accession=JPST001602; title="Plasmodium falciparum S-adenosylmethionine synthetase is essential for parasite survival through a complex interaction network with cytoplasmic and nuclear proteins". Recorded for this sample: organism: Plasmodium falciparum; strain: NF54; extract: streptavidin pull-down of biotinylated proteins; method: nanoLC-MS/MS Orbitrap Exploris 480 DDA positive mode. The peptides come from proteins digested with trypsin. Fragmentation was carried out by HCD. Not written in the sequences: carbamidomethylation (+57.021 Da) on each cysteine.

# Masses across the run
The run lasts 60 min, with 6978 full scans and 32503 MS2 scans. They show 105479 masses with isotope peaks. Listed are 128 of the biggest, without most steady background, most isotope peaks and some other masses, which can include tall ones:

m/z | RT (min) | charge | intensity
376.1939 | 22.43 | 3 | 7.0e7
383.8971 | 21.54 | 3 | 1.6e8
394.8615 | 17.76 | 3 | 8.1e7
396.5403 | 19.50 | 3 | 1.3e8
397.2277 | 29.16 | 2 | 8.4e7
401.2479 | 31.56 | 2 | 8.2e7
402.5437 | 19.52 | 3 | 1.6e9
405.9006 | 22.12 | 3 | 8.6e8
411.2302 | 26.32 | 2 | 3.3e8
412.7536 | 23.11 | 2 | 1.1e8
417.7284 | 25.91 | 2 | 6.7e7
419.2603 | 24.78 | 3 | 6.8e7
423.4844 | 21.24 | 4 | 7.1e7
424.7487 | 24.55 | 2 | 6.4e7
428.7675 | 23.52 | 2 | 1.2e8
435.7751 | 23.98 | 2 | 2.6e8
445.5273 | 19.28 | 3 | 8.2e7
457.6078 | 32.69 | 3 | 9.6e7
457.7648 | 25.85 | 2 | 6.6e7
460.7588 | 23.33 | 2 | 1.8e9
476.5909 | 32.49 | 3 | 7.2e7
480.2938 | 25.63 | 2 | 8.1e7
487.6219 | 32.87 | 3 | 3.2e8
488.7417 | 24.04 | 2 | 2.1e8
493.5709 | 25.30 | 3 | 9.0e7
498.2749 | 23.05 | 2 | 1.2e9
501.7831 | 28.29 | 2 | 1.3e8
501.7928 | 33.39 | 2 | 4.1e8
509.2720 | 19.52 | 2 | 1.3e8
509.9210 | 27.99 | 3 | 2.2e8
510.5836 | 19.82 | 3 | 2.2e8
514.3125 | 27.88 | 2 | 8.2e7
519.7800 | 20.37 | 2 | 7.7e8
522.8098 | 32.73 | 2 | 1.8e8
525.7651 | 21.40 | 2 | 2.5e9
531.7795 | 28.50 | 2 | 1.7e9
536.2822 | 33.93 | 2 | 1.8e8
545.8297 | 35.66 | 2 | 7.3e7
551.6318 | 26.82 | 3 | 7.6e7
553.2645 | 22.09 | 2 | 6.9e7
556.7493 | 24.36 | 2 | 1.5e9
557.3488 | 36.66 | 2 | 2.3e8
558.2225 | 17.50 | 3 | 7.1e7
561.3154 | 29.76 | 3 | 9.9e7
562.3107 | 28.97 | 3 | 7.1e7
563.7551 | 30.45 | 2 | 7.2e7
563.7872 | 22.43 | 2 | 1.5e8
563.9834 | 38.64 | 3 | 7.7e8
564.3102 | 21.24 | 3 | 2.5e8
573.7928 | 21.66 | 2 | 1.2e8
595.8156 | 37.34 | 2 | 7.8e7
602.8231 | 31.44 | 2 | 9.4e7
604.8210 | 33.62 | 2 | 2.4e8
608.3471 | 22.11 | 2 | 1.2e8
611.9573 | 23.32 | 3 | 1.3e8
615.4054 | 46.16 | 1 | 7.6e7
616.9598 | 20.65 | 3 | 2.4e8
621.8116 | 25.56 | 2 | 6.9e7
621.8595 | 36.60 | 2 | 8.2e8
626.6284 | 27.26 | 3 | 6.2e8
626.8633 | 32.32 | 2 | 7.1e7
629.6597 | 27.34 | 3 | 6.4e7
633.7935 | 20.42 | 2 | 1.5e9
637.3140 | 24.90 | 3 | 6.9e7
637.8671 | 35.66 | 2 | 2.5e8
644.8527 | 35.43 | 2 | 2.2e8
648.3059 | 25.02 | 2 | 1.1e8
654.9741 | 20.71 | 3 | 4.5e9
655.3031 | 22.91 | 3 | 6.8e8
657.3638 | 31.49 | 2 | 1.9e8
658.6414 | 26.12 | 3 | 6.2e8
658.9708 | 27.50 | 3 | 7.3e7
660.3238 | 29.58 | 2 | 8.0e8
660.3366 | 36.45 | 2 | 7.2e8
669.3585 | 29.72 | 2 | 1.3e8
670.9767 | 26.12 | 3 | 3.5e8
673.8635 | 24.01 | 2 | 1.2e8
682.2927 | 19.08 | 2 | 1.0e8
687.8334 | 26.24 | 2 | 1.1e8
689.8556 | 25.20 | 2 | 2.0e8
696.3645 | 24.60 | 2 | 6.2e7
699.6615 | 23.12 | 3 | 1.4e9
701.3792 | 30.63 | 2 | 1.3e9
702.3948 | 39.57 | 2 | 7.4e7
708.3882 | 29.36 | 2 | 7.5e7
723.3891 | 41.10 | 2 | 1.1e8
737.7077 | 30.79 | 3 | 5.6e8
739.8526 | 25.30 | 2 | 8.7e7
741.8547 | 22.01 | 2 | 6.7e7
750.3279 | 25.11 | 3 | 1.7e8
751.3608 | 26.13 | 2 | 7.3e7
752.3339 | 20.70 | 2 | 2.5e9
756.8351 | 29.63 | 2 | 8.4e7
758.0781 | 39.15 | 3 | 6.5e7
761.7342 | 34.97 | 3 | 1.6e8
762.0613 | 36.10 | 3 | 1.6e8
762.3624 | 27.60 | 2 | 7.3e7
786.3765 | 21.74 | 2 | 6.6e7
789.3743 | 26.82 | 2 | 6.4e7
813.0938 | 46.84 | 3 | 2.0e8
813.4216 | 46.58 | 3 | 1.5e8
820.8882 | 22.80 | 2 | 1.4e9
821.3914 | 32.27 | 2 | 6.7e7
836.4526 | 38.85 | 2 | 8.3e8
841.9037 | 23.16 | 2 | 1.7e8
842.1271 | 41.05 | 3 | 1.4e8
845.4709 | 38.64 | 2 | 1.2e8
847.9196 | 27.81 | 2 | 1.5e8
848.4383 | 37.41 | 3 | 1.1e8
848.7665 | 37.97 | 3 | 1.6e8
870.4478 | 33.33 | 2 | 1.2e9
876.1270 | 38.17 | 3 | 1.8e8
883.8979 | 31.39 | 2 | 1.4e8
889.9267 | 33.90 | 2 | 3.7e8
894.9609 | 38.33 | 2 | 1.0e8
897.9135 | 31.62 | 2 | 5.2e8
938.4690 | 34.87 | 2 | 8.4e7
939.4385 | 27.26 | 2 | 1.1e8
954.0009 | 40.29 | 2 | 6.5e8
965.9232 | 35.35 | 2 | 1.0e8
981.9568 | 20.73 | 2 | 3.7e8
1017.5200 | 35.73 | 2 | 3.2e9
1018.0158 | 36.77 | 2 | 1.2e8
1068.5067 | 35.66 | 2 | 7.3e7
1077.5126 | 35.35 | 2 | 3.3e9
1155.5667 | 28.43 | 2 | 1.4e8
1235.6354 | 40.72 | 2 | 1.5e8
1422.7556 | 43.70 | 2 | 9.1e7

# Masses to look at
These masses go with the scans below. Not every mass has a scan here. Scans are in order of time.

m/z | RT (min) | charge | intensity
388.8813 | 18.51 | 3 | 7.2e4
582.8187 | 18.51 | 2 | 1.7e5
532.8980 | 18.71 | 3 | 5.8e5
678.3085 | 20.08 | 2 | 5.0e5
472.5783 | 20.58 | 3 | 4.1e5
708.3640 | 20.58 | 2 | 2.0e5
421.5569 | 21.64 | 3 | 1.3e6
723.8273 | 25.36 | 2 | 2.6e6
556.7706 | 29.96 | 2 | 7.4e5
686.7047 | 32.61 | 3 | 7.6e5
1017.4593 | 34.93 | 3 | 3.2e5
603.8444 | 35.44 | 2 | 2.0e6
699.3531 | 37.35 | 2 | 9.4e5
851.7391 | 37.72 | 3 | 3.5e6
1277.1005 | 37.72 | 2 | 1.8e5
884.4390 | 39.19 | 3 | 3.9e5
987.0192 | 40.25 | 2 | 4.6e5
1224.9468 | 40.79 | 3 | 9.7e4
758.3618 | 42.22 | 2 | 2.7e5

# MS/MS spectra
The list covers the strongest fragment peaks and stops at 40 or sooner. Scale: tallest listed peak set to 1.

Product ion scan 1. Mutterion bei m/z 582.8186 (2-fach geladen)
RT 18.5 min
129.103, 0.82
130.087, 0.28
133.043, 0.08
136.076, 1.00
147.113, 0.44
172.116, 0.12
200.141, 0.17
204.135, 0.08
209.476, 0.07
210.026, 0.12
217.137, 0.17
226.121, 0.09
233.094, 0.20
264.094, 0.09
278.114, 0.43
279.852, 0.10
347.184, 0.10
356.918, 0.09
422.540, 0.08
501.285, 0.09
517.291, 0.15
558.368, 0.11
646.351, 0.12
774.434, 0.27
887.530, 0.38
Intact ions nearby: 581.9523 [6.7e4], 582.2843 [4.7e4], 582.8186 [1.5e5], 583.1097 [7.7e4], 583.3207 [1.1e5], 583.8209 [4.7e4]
Peptide call: YNLKEEQLK
Reliability: 0.99
Labelled peaks:
129.103  y1-H2O
130.087  y1-NH3
136.076  Imm-Y
147.113  y1
278.114  b2
501.285  y8^2
517.291  y4
646.351  y5
774.434  y6
887.530  y7

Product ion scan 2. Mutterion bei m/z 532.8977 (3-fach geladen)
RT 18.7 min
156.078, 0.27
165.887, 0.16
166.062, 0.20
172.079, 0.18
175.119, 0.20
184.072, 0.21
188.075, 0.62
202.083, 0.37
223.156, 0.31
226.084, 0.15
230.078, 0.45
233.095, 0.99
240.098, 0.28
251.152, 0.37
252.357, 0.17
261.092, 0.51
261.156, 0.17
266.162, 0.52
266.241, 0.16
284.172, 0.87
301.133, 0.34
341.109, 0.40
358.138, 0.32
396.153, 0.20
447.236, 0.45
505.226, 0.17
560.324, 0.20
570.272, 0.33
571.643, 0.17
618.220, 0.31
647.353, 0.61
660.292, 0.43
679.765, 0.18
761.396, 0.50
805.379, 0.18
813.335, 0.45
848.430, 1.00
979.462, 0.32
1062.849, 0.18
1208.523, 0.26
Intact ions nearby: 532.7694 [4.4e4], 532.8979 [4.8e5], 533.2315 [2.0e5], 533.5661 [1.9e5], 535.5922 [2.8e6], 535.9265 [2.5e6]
Peptide call: MEQNDMSNSLYHK
Reliability: 0.99
Labelled peaks:
184.072  int SN-H2O
202.083  int SN
230.078  int ND
233.095  a2
261.092  b2
266.162  y2-H2O
284.172  y2
358.138  int QND
447.236  y3
560.324  y4
618.220  b5
647.353  y5
660.292  y11-NH3^2
761.396  y6
848.430  y7
979.462  y8
1208.523  y10

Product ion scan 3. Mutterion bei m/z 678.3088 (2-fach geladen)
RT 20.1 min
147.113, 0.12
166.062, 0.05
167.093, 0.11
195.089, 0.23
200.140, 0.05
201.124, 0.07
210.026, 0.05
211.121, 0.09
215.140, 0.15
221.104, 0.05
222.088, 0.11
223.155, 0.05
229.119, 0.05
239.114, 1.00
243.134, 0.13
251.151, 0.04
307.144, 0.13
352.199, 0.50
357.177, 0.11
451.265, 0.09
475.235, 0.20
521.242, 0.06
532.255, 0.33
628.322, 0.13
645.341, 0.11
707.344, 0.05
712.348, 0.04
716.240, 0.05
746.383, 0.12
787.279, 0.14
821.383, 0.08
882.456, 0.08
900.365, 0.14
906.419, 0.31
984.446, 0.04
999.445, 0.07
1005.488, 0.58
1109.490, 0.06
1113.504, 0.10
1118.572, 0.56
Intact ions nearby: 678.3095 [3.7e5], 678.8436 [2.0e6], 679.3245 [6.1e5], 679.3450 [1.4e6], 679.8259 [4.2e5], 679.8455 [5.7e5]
Peptide call: IEEYNSVNEMK
Reliability: 0.90
Labelled peaks:
147.113  y1
215.140  a2
243.134  b2
521.242  y4
707.344  y6
821.383  y7
984.446  y8
1113.504  y9
Likely co-fragmented peptide: THIVCTLGPACK (2+), giving b2 239.114, y2 307.144, b3 352.199, b4 451.265, y4 475.235, y5 532.255, y6 645.341, b6 712.348, y7 746.383, b8 882.456, y8 906.419, y9 1005.488, y10 1118.572

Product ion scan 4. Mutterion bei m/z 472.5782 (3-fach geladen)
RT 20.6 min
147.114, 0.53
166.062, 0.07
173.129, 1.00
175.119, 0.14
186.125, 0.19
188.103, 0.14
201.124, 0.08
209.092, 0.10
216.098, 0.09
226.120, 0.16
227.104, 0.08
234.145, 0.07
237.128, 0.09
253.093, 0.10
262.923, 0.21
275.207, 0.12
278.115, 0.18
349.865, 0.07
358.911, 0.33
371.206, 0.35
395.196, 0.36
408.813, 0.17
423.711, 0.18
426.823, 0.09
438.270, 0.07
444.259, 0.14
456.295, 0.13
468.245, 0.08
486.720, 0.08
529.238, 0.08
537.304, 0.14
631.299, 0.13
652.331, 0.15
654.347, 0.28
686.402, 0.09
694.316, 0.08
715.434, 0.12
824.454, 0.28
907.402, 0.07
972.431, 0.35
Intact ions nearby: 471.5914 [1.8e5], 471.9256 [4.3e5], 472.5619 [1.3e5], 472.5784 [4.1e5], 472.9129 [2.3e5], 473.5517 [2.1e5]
Peptide call: NTYNVGITDYKK
Reliability: 0.99
Labelled peaks:
147.114  y1
188.103  a2
216.098  b2
275.207  y2
438.270  y3
654.347  y5
824.454  y7

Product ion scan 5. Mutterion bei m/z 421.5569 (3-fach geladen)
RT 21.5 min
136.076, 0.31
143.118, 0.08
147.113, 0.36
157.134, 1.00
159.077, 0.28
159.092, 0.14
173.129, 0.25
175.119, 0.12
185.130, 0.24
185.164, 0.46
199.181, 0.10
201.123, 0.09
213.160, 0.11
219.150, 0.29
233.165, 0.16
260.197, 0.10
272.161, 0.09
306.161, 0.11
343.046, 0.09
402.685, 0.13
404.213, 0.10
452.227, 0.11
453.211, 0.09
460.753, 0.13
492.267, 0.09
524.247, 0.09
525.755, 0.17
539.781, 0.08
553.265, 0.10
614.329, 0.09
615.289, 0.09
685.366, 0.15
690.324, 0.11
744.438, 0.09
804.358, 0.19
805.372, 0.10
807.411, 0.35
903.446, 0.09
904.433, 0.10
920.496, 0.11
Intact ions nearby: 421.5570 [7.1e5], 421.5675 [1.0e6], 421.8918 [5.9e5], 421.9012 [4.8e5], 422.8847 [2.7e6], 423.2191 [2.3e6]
Peptide call: VLFVNHENYK
Reliability: 0.99
Labelled peaks:
136.076  Imm-Y
147.113  y1
185.164  a2
213.160  b2
402.685  y6^2
452.227  y7^2
525.755  y8^2
553.265  y4
690.324  y5
804.358  y6
903.446  y7

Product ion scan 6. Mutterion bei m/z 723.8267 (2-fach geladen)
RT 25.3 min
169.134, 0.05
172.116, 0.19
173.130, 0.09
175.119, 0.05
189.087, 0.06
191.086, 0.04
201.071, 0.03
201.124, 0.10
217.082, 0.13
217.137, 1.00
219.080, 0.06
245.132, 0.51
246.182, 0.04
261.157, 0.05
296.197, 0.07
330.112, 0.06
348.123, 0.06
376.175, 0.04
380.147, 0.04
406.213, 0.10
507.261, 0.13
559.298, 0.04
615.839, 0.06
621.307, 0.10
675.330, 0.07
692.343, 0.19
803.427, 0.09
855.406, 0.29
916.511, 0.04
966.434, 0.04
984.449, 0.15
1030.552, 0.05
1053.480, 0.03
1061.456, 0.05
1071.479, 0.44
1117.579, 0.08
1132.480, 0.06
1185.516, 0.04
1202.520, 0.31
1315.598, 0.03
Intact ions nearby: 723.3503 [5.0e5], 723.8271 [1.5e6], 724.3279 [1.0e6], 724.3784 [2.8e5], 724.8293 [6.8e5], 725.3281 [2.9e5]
Peptide call: MLMSEYANTCVK
Reliability: 0.99
Labelled peaks:
189.087  int SE-CO
191.086  int MS-CO
201.071  int MS-H2O
217.082  int SE
217.137  a2
219.080  int MS
245.132  b2
246.182  y2
330.112  int MSE-H2O
348.123  int MSE
376.175  b3
380.147  int SEY
406.213  y3
507.261  y4
621.307  y5
692.343  y6
855.406  y7
966.434  y8-H2O
984.449  y8
1053.480  y9-H2O
1071.479  y9
1202.520  y10
1315.598  y11

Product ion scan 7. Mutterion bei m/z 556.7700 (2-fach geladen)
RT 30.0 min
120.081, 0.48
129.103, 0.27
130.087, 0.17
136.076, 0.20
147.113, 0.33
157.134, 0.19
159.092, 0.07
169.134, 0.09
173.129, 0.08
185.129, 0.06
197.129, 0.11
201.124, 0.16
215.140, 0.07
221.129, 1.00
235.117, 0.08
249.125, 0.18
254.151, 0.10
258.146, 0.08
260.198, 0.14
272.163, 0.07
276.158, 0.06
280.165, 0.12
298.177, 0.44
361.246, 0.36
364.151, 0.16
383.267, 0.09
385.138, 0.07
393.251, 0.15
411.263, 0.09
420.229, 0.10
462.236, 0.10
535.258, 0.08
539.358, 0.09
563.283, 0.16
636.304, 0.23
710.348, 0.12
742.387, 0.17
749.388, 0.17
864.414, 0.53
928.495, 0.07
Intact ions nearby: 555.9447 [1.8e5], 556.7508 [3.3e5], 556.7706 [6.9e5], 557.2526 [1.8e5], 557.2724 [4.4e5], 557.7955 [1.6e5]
Peptide call: TFDITDCLK
Reliability: 0.99
Labelled peaks:
120.081  Imm-F
129.103  y1-H2O
130.087  y1-NH3
147.113  y1
197.129  int IT-H2O
215.140  int IT
221.129  a2
249.125  b2
260.198  y2
364.151  b3
420.229  y3
535.258  y4
636.304  y5
749.388  y6
864.414  y7

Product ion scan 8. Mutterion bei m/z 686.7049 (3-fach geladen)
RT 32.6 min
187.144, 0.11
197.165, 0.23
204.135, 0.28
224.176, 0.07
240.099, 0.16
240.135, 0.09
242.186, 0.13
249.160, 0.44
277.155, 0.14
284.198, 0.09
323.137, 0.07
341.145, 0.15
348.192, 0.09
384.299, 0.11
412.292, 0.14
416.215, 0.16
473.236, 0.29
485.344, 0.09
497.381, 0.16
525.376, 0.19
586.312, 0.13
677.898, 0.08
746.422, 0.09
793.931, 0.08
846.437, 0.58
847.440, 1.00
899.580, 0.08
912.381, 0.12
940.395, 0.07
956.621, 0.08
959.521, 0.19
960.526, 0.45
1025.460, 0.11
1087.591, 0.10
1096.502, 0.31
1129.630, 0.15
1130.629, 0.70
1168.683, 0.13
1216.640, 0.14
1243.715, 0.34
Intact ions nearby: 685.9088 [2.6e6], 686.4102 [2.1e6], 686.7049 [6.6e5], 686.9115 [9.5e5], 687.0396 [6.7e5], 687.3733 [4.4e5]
Peptide call: EQTIGSLIENNICTPIKK
Reliability: 0.90
Labelled peaks:
240.099  b2-H2O
341.145  b3-H2O
485.344  y4
746.422  y6
793.931  y14^2
1087.591  y9
1216.640  y10
Likely co-fragmented peptide: KLGILPYLGPDGK (2+), giving y2 204.135, b2 242.186, b4 412.292, y4 416.215, y5 473.236, b5 525.376, y8 846.437, y9 959.521, y11 1129.630

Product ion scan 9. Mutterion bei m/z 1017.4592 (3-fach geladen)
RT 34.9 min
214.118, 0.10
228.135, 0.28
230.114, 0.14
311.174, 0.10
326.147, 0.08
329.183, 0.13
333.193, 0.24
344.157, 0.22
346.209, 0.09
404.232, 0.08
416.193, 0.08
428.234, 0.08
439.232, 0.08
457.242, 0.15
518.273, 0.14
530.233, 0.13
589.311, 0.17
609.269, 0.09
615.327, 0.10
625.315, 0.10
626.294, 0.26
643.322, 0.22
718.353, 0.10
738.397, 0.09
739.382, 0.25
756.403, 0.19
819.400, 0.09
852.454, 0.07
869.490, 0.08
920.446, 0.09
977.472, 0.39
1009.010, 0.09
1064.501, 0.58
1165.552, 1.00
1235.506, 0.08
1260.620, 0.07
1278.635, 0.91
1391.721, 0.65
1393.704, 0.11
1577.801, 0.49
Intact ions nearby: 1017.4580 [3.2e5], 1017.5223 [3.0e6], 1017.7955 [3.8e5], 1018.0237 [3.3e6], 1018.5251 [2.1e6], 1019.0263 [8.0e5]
Peptide call: VNFDNSMLSEEHLLSVCANYTYNSDK
Reliability: 0.60
Also possible: something unlisted (0.40)
Labelled peaks:
214.118  b2
333.193  a3
344.157  b3-NH3
1235.506  y10
Likely co-fragmented peptide: INTQWLLTSGTTEANAWK (2+), giving b2 228.135, b3 329.183, y3 404.232, b4 457.242, y4 518.273, y5 589.311, b5 643.322, y6 718.353, b6 756.403, y7 819.400, b7 869.490, y8 920.446, y9 977.472, y10 1064.501, y11 1165.552, y12 1278.635, y13 1391.721, y14 1577.801

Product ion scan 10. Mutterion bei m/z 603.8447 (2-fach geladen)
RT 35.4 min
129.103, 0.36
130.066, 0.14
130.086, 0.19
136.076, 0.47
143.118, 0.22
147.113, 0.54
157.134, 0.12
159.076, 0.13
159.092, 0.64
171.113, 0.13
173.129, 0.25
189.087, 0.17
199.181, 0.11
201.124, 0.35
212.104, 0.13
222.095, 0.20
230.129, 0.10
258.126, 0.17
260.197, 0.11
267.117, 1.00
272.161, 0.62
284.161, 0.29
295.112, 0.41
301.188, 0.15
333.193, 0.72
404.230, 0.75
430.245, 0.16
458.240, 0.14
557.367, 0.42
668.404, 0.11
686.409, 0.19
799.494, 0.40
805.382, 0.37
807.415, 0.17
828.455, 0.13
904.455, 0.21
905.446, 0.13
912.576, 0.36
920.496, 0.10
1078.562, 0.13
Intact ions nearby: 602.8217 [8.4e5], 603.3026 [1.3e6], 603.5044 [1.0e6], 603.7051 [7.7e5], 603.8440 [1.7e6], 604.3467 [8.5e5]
Peptide call: MYIIEPSLIK
Reliability: 0.99
Labelled peaks:
129.103  y1-H2O
130.086  y1-NH3
136.076  Imm-Y
147.113  y1
260.197  y2
267.117  a2
295.112  b2
557.367  y5
668.404  y6-H2O
686.409  y6
799.494  y7
912.576  y8

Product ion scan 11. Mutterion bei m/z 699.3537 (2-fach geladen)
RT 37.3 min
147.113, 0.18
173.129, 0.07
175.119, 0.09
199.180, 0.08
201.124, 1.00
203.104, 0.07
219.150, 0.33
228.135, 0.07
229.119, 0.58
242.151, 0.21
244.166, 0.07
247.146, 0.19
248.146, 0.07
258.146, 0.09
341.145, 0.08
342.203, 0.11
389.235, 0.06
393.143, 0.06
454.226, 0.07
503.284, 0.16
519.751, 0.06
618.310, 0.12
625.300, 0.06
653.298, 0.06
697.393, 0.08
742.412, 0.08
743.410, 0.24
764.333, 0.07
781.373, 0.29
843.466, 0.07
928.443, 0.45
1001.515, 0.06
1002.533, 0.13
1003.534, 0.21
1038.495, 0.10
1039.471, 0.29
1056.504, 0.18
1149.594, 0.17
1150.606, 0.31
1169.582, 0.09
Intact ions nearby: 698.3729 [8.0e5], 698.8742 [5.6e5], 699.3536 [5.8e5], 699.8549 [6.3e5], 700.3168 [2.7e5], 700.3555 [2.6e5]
Peptide call: DLLQFYDNLEK
Reliability: 0.99
Labelled peaks:
147.113  y1
201.124  a2
228.135  int NL
229.119  b2
242.151  int LQ
258.146  y2-H2O
342.203  b3
389.235  y3
393.143  int YDN
503.284  y4
519.751  y8-H2O^2
618.310  y5
781.373  y6
928.443  y7
1038.495  y8-H2O
1039.471  y8-NH3
1056.504  y8
1169.582  y9

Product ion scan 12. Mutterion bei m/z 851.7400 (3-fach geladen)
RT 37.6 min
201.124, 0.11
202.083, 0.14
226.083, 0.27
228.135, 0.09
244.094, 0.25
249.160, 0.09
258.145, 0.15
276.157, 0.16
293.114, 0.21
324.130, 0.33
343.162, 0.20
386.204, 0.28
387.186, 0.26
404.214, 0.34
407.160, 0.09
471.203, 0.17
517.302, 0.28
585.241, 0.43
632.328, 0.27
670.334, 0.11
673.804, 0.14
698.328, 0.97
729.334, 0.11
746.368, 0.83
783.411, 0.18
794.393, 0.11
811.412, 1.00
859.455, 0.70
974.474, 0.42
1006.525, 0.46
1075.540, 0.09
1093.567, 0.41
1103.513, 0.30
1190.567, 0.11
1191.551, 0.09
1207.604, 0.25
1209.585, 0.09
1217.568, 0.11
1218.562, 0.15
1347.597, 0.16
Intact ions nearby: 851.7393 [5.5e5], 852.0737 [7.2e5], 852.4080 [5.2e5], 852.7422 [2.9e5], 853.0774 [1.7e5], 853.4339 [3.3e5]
Peptide call: DAHFNLLYENENSFLNDIQEK
Reliability: 0.99
Labelled peaks:
202.083  int NS
226.083  int EN-H2O
228.135  int NL
244.094  int EN
258.145  y2-H2O
276.157  y2
293.114  int YE
324.130  b3
343.162  int LND
386.204  y3-H2O
387.186  y3-NH3
404.214  y3
407.160  int YEN
471.203  b4
517.302  y4
585.241  b5
632.328  y5
670.334  a6
673.804  b11^2
698.328  b6
729.334  y6-NH3
746.368  y6
794.393  b7-NH3
811.412  b7
859.455  y7
974.474  b8
1006.525  y8
1075.540  y9-H2O
1093.567  y9
1103.513  b9
1190.567  y10-NH3
1207.604  y10
1217.568  b10
1218.562  b10 M+1

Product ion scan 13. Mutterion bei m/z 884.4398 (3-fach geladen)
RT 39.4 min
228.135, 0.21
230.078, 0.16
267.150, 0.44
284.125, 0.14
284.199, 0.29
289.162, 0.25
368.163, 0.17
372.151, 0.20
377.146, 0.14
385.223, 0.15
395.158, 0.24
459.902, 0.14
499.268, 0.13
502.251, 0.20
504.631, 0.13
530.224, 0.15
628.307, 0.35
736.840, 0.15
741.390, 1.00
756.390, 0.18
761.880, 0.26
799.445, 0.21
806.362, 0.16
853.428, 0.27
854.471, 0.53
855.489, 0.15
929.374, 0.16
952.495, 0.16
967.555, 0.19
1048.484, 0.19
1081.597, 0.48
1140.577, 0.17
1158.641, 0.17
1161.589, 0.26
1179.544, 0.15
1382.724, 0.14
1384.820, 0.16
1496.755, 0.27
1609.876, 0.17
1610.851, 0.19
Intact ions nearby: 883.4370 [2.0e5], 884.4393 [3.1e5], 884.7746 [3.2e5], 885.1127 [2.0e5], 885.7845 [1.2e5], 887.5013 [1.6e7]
Peptide call: SSYGYNQEILNDSVNLILENTHK
Reliability: 0.99
Labelled peaks:
228.135  int LN
230.078  int ND
267.150  y2-NH3
372.151  int NQE
377.146  b4-H2O
385.223  y3
395.158  b4
499.268  y4
628.307  y5
741.390  y6
854.471  y7
929.374  b8
967.555  y8
1081.597  y9
1382.724  y12
1496.755  y13
1609.876  y14

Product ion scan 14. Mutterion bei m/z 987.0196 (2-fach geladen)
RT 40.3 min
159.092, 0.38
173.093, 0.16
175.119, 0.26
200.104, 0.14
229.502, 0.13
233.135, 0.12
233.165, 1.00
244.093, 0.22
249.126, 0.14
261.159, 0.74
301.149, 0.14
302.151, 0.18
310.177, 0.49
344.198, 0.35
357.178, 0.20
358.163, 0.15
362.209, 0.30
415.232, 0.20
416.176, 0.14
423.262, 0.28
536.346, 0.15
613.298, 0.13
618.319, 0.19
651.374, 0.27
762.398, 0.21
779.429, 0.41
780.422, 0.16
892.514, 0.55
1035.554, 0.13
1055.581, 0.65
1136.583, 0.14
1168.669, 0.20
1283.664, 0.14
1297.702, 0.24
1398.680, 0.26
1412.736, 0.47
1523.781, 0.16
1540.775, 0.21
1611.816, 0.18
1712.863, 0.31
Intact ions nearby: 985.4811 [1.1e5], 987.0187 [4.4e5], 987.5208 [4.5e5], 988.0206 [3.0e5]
Peptide call: IFTAQDELYIQDIIYK
Reliability: 0.99
Labelled peaks:
173.093  int TA
200.104  int AQ
233.165  a2
244.093  int QD
249.126  int FT
261.159  b2
301.149  int TAQ
310.177  y2
344.198  b3-H2O
357.178  int IQD
358.163  int DEL
362.209  b3
415.232  b4-H2O
416.176  int TAQD
423.262  y3
536.346  y4
651.374  y5
762.398  y6-NH3
779.429  y6
892.514  y7
1055.581  y8
1168.669  y9
1297.702  y10
1412.736  y11
1523.781  y12-NH3
1540.775  y12
1611.816  y13
1712.863  y14

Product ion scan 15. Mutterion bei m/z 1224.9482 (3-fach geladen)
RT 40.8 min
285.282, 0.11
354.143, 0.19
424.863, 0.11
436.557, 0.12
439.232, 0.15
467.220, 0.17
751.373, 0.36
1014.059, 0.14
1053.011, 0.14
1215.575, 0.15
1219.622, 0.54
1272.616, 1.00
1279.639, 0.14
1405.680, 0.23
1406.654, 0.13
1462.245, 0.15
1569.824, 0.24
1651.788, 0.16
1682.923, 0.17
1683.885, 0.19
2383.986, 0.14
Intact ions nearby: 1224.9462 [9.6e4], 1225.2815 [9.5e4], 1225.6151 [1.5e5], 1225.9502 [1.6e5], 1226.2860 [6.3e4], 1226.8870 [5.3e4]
Peptide call: (-17.03)-QQNLGNIINHLNNIITQCSNKPSDESQNIINR
Reliability: 0.60
Also possible: something unlisted (0.40)
Labelled peaks:
354.143  b3
439.232  a4
467.220  b4
751.373  b7
1272.616  y11
1279.639  y22^2
1406.654  b25-NH3^2
1569.824  b14
1682.923  b15

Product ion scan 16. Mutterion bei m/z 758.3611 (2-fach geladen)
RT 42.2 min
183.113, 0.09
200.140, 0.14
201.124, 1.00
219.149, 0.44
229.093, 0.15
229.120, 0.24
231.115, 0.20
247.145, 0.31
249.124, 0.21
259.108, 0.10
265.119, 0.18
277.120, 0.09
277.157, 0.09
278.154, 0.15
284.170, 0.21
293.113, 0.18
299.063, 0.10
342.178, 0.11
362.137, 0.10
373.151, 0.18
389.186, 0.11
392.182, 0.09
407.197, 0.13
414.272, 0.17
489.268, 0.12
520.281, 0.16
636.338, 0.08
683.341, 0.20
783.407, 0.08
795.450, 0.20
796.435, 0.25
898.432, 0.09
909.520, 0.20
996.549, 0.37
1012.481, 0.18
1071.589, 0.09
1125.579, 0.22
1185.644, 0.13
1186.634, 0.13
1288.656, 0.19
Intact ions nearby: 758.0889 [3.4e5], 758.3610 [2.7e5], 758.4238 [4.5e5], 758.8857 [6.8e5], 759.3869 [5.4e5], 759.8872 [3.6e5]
Peptide call: EFNINDFFNLDK
Reliability: 0.99
Labelled peaks:
249.124  a2
259.108  b2-H2O
277.120  b2
373.151  b3-H2O
489.268  y4
636.338  y5
783.407  y6
898.432  y7
1012.481  y8
1125.579  y9
Likely co-fragmented peptide: DIYESLLYLEMK (2+), giving b2 229.120, y2 278.154, b3 392.182, y3 407.197, y4 520.281, y6 796.435, y7 909.520, y8 996.549, y10 1288.656

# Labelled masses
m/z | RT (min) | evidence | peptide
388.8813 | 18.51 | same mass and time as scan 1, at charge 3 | YNLKEEQLK
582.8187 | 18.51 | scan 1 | YNLKEEQLK
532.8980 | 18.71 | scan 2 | MEQNDMSNSLYHK
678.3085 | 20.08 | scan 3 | IEEYNSVNEMK
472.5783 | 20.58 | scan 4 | NTYNVGITDYKK
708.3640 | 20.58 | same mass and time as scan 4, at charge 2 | NTYNVGITDYKK
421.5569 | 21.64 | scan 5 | VLFVNHENYK
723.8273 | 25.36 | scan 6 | MLMSEYANTCVK
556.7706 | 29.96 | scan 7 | TFDITDCLK
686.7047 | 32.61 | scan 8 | EQTIGSLIENNICTPIKK
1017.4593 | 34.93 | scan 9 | VNFDNSMLSEEHLLSVCANYTYNSDK (uncertain)
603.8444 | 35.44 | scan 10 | MYIIEPSLIK
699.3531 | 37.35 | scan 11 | DLLQFYDNLEK
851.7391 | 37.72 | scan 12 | DAHFNLLYENENSFLNDIQEK
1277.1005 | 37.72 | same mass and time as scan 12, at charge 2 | DAHFNLLYENENSFLNDIQEK
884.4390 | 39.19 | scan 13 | SSYGYNQEILNDSVNLILENTHK
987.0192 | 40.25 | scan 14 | IFTAQDELYIQDIIYK
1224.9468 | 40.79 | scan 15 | (-17.03)-QQNLGNIINHLNNIITQCSNKPSDESQNIINR (uncertain)
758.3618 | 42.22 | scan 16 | EFNINDFFNLDK